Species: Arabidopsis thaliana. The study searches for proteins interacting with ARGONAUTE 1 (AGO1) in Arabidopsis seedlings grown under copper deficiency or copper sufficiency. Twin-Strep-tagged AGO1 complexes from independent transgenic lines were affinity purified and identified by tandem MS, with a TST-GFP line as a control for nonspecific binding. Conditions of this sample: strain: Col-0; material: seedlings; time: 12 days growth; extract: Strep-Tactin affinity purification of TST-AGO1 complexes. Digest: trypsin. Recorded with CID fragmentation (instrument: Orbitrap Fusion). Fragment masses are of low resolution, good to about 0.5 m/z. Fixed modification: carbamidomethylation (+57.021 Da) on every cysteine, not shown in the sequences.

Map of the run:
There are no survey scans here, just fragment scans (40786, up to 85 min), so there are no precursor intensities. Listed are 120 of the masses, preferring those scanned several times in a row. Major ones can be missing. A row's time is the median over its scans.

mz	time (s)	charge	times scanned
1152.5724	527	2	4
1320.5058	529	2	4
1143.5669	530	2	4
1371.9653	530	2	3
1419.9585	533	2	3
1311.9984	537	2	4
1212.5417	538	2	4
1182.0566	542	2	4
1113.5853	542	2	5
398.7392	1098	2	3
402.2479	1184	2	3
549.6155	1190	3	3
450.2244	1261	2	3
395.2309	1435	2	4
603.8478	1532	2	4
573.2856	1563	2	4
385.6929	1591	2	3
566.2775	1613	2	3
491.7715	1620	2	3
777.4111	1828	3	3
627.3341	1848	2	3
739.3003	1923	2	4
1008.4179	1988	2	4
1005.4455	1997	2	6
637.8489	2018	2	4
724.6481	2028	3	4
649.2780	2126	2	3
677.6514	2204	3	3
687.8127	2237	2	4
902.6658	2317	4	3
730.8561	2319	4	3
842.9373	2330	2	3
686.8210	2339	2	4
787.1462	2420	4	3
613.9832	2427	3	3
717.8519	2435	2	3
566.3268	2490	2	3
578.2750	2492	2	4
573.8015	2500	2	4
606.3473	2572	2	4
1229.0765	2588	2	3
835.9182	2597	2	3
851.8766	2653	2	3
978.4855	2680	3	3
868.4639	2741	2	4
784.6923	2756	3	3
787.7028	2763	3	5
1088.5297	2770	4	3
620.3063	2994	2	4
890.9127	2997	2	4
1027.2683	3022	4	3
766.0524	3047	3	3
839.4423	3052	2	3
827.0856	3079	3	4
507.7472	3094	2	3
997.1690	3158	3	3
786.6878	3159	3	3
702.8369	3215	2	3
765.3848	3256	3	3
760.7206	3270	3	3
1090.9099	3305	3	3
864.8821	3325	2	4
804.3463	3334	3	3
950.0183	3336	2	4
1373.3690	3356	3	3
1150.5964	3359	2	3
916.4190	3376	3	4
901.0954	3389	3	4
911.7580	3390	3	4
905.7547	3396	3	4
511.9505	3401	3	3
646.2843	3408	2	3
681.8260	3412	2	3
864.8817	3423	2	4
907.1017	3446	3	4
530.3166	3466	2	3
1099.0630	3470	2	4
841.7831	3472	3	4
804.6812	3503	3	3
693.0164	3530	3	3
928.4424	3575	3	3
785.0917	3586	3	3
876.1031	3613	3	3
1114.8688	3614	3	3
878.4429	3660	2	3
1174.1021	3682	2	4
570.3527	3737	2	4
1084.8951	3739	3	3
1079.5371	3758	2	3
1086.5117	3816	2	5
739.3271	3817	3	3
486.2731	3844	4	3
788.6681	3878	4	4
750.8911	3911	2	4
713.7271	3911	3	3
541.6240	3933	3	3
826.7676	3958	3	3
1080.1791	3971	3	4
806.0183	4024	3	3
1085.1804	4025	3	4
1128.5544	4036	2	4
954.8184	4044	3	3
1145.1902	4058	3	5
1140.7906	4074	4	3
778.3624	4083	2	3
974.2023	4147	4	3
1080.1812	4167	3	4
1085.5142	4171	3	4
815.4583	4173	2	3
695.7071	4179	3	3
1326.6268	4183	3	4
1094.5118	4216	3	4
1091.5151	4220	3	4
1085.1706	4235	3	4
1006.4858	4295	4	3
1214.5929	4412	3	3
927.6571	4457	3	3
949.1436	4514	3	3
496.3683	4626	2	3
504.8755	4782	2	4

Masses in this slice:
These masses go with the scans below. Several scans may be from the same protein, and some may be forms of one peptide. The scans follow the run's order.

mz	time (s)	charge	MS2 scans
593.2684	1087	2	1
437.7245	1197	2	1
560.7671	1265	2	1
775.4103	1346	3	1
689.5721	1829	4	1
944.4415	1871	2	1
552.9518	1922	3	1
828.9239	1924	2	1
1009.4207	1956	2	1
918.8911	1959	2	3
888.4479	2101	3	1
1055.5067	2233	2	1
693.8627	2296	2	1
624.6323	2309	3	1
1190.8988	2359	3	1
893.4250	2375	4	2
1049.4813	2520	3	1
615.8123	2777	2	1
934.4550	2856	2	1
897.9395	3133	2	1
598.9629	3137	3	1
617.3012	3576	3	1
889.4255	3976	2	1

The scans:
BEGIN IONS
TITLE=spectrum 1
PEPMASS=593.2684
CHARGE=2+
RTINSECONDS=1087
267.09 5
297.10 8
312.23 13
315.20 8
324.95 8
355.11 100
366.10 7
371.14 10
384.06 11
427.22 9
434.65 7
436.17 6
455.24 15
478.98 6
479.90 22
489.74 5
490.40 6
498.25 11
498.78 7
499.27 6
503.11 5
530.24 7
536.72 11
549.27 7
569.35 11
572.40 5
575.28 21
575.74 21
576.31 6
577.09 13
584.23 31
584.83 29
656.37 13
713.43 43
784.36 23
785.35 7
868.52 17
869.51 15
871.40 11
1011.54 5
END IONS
Likeliest peptide: (ac)-ANSSAGSAADHR
ID confidence: 0.99
Fragment assignments:
y2: 312.23
y3: 427.22
y4: 498.25
y5: 569.35
y6: 656.37
y7: 713.43
y8: 784.36
y9: 871.40
y9^2: 436.17
y10^2: 479.90
y11^2: 536.72
b3: 315.20
b6: 530.24
b11: 1011.54
b3-H2O: 297.10
b5-H2O: 455.24
prec-H2O^2: 584.23
y8 13C: 785.35

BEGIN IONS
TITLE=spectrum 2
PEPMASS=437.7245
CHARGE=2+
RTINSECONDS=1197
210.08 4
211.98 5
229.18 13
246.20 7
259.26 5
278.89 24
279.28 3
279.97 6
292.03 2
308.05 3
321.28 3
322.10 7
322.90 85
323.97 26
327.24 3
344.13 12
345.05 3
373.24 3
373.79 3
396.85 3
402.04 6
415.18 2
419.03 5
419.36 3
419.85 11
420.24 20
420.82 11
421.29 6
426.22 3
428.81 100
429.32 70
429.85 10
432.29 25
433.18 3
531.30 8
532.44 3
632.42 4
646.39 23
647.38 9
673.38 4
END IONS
Likeliest peptide: NNDVSVAR
ID confidence: 0.99
Fragment assignments:
y2: 246.20
y4: 432.29
y5: 531.30
y6: 646.39
b3: 344.13
b4-NH3: 426.22
b2 or y2-NH3: 229.18
prec-H2O^2: 428.81
y4 13C: 433.18
y5 13C: 532.44
y6 13C: 647.38

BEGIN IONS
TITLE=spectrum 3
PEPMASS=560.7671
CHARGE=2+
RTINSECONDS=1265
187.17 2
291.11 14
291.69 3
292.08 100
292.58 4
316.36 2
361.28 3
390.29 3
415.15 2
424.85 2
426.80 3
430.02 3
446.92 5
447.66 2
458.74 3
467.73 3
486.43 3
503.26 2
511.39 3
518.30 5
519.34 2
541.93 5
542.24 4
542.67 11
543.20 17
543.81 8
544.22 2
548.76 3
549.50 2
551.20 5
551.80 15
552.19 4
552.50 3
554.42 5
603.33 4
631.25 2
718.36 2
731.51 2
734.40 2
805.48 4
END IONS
Likeliest peptide: GEESSLQNTR
ID confidence: 0.90
Fragment assignments:
y3: 390.29
y4: 518.30
y7: 805.48
b2: 187.17
b6: 603.33
b7: 731.51
prec-H2O^2: 551.80
y4 13C: 519.34

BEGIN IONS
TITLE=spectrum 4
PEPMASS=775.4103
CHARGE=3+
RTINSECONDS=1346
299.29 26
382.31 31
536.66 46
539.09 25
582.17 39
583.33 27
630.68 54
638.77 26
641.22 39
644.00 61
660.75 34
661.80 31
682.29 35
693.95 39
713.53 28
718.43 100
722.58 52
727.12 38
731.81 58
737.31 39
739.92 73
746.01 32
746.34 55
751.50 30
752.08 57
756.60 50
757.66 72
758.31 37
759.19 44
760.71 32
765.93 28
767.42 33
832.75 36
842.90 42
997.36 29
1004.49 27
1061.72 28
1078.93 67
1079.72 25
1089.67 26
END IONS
Likeliest peptide: APLQETKKPQPGSADDSEIKGK
ID confidence: 0.90
Fragment assignments:
y16^2: 842.90
y20^2: 1078.93
y21^3: 752.08
b5: 539.09
b12^2: 638.77
b13^2: 682.29
b16^2: 832.75
b19^2: 997.36
b21^2: 1089.67
y20-H2O^3: 713.53
b7-NH3: 751.50
b15-H2O^2: 765.93

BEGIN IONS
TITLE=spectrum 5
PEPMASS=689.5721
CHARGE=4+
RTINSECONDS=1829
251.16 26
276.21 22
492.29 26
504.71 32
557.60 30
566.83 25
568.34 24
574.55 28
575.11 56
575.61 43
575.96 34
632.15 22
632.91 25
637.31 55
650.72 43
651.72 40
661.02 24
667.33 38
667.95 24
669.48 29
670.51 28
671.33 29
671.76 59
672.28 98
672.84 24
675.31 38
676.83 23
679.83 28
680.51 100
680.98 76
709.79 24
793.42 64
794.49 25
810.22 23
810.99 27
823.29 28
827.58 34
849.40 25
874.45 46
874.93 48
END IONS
Likeliest peptide: IRPAGSREDMTFGAEESKDESGETR
ID confidence: 0.90
Fragment assignments:
y2: 276.21
y7: 793.42
y9^2: 504.71
y12^2: 669.48
b10^2: 557.60
b13^2: 709.79
b15^2: 810.22
b16^2: 874.45
b23^3: 827.58
b8-H2O: 849.40
y7 13C: 794.49

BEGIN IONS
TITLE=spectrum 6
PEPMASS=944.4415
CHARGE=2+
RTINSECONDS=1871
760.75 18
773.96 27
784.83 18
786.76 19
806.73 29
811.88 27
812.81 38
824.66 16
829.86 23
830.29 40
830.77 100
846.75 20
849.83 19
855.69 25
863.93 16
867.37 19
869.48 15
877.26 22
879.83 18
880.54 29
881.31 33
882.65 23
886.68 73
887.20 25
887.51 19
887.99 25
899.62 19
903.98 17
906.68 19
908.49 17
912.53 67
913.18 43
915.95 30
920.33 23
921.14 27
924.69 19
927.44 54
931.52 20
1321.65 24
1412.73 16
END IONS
Likeliest peptide: DSINHLGGNNM(ox)M(ox)LPQSK
ID confidence: 0.90
Fragment assignments:
y12: 1321.65
y16^2: 887.20
b9: 908.49

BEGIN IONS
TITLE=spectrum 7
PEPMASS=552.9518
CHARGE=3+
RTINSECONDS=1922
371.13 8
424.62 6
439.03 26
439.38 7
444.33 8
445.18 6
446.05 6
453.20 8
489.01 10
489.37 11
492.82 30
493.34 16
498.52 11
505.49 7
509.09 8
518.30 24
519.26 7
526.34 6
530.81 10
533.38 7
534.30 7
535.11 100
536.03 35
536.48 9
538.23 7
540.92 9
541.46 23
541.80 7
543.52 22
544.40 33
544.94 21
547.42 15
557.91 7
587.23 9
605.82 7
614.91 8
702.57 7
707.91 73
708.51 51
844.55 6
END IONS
Likeliest peptide: NKWDEPGKDGEIIR
ID confidence: 0.99
Fragment assignments:
y5: 587.23
y6: 702.57
y8^2: 444.33
y9^2: 492.82
y11^2: 614.91
y12^2: 707.91
b4: 544.40
b4-H2O: 526.34
prec-H2O^3: 547.42

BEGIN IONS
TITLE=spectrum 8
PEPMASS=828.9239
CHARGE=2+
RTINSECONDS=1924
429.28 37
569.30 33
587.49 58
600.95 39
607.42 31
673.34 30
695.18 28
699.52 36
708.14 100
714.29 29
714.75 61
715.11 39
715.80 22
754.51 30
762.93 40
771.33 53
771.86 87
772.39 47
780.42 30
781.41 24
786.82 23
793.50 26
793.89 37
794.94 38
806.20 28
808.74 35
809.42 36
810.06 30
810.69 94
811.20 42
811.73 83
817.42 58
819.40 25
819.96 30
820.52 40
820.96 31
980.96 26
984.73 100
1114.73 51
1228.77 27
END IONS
Likeliest peptide: NKWDEPGKDGEIIR
ID confidence: 0.90
Fragment assignments:
y5: 587.49
y9: 984.73
y11: 1228.77
y12^2: 708.14
b3: 429.28
b5: 673.34
prec-H2O^2: 819.96

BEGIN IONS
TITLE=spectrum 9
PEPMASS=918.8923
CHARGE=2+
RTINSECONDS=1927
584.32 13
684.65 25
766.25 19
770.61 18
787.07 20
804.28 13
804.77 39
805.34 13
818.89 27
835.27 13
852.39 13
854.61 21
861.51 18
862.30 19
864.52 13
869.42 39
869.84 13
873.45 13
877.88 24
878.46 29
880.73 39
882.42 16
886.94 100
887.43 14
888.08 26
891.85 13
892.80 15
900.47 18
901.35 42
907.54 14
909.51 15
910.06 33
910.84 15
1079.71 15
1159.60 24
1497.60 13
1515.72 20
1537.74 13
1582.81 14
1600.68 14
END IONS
Likeliest peptide: VHSGM(ox)GETDMLQNDMR
ID confidence: 0.70
Alternatives: VHSGMGETDM(ox)LQNDMR - 0.15
Too few site-determining ions to place the modification firmly.
Fragment assignments for the leading candidate:
y7: 907.54
y14: 1600.68
y15^2: 869.42
prec-H2O^2: 910.06

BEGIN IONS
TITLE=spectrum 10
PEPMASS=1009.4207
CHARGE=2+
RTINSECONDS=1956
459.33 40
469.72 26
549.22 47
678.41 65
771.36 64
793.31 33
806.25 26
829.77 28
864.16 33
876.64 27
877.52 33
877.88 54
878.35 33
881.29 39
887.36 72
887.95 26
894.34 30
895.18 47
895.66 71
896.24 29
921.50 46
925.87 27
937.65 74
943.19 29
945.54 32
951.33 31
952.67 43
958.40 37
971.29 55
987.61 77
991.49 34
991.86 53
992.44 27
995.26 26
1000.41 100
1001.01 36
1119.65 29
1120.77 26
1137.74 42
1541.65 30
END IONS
Likeliest peptide: EDMTFGAEESKDESGETR
ID confidence: 0.90
Fragment assignments:
y5: 549.22
y6: 678.41
y7: 793.31
y8: 921.50
y10: 1137.74
y14: 1541.65
y14^2: 771.36
y16^2: 887.36
b8: 881.29
y10-H2O: 1119.65
prec-H2O^2: 1000.41
y10-H2O 13C: 1120.77

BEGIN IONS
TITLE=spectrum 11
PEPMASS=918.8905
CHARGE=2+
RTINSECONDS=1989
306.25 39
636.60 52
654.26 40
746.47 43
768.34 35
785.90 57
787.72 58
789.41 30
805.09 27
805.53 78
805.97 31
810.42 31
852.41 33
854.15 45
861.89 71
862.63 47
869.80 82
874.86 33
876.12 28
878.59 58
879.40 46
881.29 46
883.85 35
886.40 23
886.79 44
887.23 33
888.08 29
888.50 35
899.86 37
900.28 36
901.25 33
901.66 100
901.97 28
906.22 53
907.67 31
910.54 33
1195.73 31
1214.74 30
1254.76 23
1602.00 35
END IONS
Likeliest peptide: VHSGM(ox)GETDMLQNDMR
ID confidence: 0.40
Alternatives: VHSGMGETDM(ox)LQNDMR - 0.15
Too few site-determining ions to place the modification firmly.
Fragment assignments for the leading candidate:
y2: 306.25
y15^2: 869.80

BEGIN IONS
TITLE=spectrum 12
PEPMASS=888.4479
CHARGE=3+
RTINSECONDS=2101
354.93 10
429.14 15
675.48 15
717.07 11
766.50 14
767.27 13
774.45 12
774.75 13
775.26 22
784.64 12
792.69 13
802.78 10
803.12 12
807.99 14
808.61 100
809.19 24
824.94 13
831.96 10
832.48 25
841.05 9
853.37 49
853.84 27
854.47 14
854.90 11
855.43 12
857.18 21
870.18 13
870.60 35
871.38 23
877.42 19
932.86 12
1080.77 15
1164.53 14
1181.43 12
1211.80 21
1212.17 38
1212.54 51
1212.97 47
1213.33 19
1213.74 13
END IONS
Likeliest peptide: LQPSKDMSQVNQQVQVPVSHEER
ID confidence: 0.90
Fragment assignments:
y7: 853.37
y9: 1080.77
y16^2: 932.86
y21^2: 1211.80
b14^2: 792.69
b8-NH3: 870.60

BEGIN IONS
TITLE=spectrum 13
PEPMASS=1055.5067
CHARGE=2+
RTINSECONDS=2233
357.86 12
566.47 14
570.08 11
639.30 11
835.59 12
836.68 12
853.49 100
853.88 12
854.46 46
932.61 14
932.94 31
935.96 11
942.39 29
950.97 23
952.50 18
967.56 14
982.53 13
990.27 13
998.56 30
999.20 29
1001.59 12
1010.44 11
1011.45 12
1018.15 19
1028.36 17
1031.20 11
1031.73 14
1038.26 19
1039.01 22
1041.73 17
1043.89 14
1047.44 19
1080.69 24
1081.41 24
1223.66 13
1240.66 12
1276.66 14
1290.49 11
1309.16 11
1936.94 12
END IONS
Against scan 12, this peptide measures about 553.32 Da lighter. Recurring here: scan 12's y7, y9 and y16^2.
Likeliest peptide: DMSQVNQQVQVPVSHEER
ID confidence: 0.90
Fragment assignments:
y4: 570.08
y7: 853.49
y8: 952.50
y9: 1080.69
y16^2: 932.94
y5-H2O: 639.30
y7-H2O: 835.59
b11-NH3: 1240.66
prec-NH3^2: 1047.44

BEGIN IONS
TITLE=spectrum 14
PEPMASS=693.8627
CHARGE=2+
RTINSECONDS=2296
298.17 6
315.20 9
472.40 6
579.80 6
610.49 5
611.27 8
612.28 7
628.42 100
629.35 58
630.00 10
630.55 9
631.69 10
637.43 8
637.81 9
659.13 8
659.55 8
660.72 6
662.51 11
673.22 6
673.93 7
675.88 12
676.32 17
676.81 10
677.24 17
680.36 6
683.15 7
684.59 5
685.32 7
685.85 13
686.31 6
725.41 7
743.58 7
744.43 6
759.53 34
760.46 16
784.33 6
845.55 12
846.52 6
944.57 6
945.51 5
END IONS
Likeliest peptide: WQISEDPSLRR
ID confidence: 0.90
Fragment assignments:
y5: 628.42
y6: 743.58
b2: 315.20
b6: 759.53
y5-H2O: 610.49
y6-H2O: 725.41
b2-NH3: 298.17
b6 13C: 760.46

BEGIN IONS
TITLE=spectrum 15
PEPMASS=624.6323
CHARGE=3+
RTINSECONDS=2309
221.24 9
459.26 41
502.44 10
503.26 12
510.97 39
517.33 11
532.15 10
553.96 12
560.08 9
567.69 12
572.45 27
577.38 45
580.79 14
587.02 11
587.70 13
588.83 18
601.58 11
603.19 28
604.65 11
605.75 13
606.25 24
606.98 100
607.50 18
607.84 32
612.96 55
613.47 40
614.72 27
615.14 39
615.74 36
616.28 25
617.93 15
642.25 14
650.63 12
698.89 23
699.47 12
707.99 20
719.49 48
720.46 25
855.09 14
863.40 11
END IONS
Likeliest peptide: DSINHLGGNNMM(ox)LPQSK
ID confidence: 0.90
Fragment assignments:
y4: 459.26
y5: 572.45
y6: 719.49
b11^2: 577.38
b16^2: 863.40

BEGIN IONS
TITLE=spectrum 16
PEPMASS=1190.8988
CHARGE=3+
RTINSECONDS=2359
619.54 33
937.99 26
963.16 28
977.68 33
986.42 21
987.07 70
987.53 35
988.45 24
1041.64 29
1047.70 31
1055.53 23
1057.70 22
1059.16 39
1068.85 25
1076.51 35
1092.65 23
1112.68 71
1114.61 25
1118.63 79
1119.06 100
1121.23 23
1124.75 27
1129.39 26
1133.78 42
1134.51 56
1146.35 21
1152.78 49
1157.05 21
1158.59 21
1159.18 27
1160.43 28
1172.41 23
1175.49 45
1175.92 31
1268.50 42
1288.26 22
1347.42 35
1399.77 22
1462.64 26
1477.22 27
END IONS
Likeliest peptide: MSPGGSIFTSAPNQSHPPGSASDKGESGPGEPPHLR
ID confidence: 0.60
Fragment assignments:
y5: 619.54
y11: 1175.49
y19^2: 937.99
y25^2: 1268.50
y27^2: 1347.42
y34^3: 1118.63
b12: 1133.78
b15 or y29-H2O^2: 1462.64

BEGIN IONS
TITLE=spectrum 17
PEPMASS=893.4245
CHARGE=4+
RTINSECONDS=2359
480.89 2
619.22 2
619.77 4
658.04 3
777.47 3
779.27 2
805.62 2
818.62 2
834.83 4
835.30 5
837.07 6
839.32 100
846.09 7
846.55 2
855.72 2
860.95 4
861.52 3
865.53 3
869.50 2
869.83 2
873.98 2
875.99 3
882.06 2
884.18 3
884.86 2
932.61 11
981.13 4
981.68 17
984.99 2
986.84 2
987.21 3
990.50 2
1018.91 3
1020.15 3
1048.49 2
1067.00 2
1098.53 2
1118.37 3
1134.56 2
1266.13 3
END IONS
Likeliest peptide: MSPGGSIFTSAPNQSHPPGSASDKGESGPGEPPHLR
ID confidence: 0.90
Fragment assignments:
y7: 805.62
y20^2: 986.84
b8: 777.47

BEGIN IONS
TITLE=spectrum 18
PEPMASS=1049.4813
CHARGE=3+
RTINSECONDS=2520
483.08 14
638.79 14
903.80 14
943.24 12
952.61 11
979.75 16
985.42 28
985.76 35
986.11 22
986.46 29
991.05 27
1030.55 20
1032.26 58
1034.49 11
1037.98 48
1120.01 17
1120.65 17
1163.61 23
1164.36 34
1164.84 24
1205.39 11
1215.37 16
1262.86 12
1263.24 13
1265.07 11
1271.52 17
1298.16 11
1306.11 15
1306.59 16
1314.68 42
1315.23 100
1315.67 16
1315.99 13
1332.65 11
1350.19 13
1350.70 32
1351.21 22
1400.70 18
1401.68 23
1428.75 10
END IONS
Likeliest peptide: SSTATASNTSQMSSEVDSVRGEESSLQNTR
ID confidence: 0.90
Fragment assignments:
y10: 1120.65
y11^2: 638.79
y16^2: 903.80
y20^2: 1120.01
y21^2: 1163.61
y23^2: 1271.52
y24^2: 1314.68
y25^2: 1350.19
y26^2: 1400.70
b24^2: 1215.37

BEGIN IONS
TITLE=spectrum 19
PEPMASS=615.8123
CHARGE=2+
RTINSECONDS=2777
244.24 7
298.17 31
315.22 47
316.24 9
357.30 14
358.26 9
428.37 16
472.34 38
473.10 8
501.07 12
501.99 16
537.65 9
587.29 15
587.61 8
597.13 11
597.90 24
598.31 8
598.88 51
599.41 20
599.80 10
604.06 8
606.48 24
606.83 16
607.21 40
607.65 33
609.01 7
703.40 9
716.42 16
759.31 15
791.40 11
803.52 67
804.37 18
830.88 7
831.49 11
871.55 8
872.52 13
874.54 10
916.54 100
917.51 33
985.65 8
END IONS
Compared with scan 14, this peptide measures about 156.10 Da lighter. Shared peaks include scan 14's b2 and b6. Moved by the same mass: that scan's y5 to 472.34 (y4 here), y6 to 587.29 (y5 here).
Likeliest peptide: WQISEDPSLR
ID confidence: 0.99
Fragment assignments:
y4: 472.34
y5: 587.29
y6: 716.42
y7: 803.52
y8: 916.54
b2: 315.22
b3: 428.37
b6: 759.31
y3-H2O: 357.30
b2-NH3: 298.17
prec-H2O^2: 607.21
y7 13C: 804.37
y8 13C: 917.51

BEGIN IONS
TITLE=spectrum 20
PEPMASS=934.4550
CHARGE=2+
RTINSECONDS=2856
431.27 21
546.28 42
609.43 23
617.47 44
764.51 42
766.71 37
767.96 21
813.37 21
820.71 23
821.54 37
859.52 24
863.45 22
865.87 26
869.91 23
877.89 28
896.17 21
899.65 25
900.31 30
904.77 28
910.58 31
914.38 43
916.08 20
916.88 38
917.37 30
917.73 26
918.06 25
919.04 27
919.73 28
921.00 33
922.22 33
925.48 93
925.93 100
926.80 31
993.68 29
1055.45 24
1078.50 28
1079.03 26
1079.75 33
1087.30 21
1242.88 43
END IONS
Likeliest peptide: QQQQLYSQ(deam)VFADQQR
ID confidence: 0.75
Alternatives: QQQQ(deam)LYSQVFADQQR - 0.05; QQQ(deam)QLYSQVFADQQR - 0.05
Too few site-determining ions to place the modification firmly.
Fragment assignments for the leading candidate:
y3: 431.27
y4: 546.28
y5: 617.47
y6: 764.51
y7: 863.45
y9: 1079.75
y10: 1242.88
b5-NH3: 609.43
b7-NH3: 859.52
prec-H2O^2: 925.93

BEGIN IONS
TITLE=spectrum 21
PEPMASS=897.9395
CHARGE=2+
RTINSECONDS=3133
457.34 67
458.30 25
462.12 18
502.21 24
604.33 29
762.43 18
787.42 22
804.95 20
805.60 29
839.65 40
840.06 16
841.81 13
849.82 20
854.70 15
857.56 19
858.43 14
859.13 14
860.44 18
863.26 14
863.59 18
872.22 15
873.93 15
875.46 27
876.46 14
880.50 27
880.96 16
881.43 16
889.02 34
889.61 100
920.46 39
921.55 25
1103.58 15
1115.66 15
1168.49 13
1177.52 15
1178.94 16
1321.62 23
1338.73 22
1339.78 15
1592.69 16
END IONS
Likeliest peptide: QNEFVDAAGTSAFPGVGK
ID confidence: 0.90
Fragment assignments:
y5: 457.34
y6: 604.33
y8: 762.43
y9: 863.59
y10: 920.46
y13: 1177.52
b8: 875.46
b13: 1338.73
b4-NH3: 502.21
b7-NH3: 787.42
b8-H2O: 857.56
b11-NH3: 1103.58
b13-NH3: 1321.62
prec-H2O^2: 889.02
y5 13C: 458.30
b8 13C: 876.46
y10 13C: 921.55
b13 13C: 1339.78

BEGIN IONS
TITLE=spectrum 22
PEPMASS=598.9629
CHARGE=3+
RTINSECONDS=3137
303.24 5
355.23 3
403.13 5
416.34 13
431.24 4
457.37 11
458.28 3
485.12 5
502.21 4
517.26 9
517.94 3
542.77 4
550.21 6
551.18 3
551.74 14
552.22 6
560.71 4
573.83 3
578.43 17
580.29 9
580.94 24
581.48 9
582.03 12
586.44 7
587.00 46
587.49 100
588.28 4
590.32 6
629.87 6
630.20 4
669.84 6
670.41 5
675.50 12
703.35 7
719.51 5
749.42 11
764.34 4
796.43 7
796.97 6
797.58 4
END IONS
Likeliest peptide: QNEFVDAAGTSAFPGVGK
ID confidence: 0.60
Fragment assignments:
y3: 303.24
y5: 457.37
y7: 675.50
b10^2: 517.26
y6-H2O: 586.44
y13-H2O^2: 580.29
b3-NH3: 355.23
b11-H2O^2: 551.74
b12-H2O^2: 587.49
y5 13C: 458.28

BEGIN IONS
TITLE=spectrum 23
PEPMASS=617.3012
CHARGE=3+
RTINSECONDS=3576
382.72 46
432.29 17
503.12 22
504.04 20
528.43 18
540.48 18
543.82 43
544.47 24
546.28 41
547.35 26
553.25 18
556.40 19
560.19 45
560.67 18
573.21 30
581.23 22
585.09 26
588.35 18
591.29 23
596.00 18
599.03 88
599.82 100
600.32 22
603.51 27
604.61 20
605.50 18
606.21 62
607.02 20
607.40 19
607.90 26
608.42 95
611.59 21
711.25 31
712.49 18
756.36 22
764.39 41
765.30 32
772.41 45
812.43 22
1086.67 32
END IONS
Likeliest peptide: (pyro)-QQQQLYSQVFADQQR
ID confidence: 0.90
Fragment assignments:
y4: 546.28
y6: 764.39
y6^2: 382.72
y7^2: 432.29
b6: 772.41
b9: 1086.67
b9^2: 543.82
y5-NH3: 600.32
b5-H2O: 591.29
b10-H2O^2: 608.42
prec-H2O^3: 611.59

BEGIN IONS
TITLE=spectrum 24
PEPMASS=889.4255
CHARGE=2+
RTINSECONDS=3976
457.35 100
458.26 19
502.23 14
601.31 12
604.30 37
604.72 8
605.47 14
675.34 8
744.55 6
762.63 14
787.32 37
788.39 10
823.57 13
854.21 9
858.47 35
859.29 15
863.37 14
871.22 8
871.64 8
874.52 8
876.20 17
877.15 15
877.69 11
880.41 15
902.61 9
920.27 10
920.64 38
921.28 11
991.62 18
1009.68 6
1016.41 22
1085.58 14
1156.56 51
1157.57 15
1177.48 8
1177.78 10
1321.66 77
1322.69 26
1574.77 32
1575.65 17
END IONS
Compared with scan 21, this peptide measures about 17.03 Da lighter. Recurring here: scan 21's y5, y6, y8, y9, y10 and y13. Shifted by that mass: scan 21's b8 to 858.47, b13 to 1321.66.
Likeliest peptide: (pyro)-QNEFVDAAGTSAFPGVGK
ID confidence: 0.99
Fragment assignments:
y5: 457.35
y6: 604.30
y7: 675.34
y8: 762.63
y9: 863.37
y10: 920.64
y11: 991.62
y13: 1177.78
b4: 502.23
b5: 601.31
b7: 787.32
b8: 858.47
b10: 1016.41
b13: 1321.66
b16: 1574.77
y8-H2O: 744.55
y10-H2O: 902.61
b11-H2O: 1085.58
b12-H2O: 1156.56
prec-H2O^2: 880.41
y5 13C: 458.26
b7 13C: 788.39
b8 13C: 859.29
b13 13C: 1322.69
b16 13C: 1575.65

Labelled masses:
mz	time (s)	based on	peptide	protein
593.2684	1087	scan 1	(ac)-ANSSAGSAADHR	EXA1
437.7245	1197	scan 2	NNDVSVAR	EXA1
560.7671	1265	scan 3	GEESSLQNTR	EXA1
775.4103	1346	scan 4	APLQETKKPQPGSADDSEIKGK	EXA1
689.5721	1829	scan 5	IRPAGSREDMTFGAEESKDESGETR	EXA1
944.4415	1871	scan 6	DSINHLGGNNM(ox)M(ox)LPQSK	EXA1
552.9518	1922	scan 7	NKWDEPGKDGEIIR	EXA1
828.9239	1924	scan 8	NKWDEPGKDGEIIR	EXA1
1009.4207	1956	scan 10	EDMTFGAEESKDESGETR	EXA1
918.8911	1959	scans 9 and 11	VHSGM(ox)GETDMLQNDMR (site uncertain)	EXA1
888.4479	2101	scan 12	LQPSKDMSQVNQQVQVPVSHEER	EXA1
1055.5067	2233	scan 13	DMSQVNQQVQVPVSHEER	EXA1
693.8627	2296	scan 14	WQISEDPSLRR	EXA1
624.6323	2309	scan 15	DSINHLGGNNMM(ox)LPQSK	EXA1
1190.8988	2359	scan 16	MSPGGSIFTSAPNQSHPPGSASDKGESGPGEPPHLR (uncertain)	EXA1, if the peptide is right
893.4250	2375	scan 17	MSPGGSIFTSAPNQSHPPGSASDKGESGPGEPPHLR	EXA1
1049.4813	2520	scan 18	SSTATASNTSQMSSEVDSVRGEESSLQNTR	EXA1
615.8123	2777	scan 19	WQISEDPSLR	EXA1
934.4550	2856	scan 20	QQQQLYSQ(deam)VFADQQR (site uncertain)	EXA1
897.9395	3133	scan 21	QNEFVDAAGTSAFPGVGK	EXA1
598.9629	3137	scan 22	QNEFVDAAGTSAFPGVGK (uncertain)	EXA1, if the peptide is right
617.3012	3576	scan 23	(pyro)-QQQQLYSQVFADQQR	EXA1
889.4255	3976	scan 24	(pyro)-QNEFVDAAGTSAFPGVGK	EXA1

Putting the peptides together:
- Scans 1, 2, 3, 4, 5, 6, 7, 8, 9, 10, 12, 13, 14, 15, 17, 18, 19, 20, 21, 23 and 24: 17 peptides of Protein ESSENTIAL FOR POTEXVIRUS ACCUMULATION 1 (EXA1, Q9FMM3). These scans cover residues 2-13, 187-200, 262-297, 385-409, 493-509, 514-524, 618-651, 893-907, 929-951, 1094-1101, 1126-1147 and 1165-1194 of its 1714 residues. Scans 11, 16 and 22 may belong here too.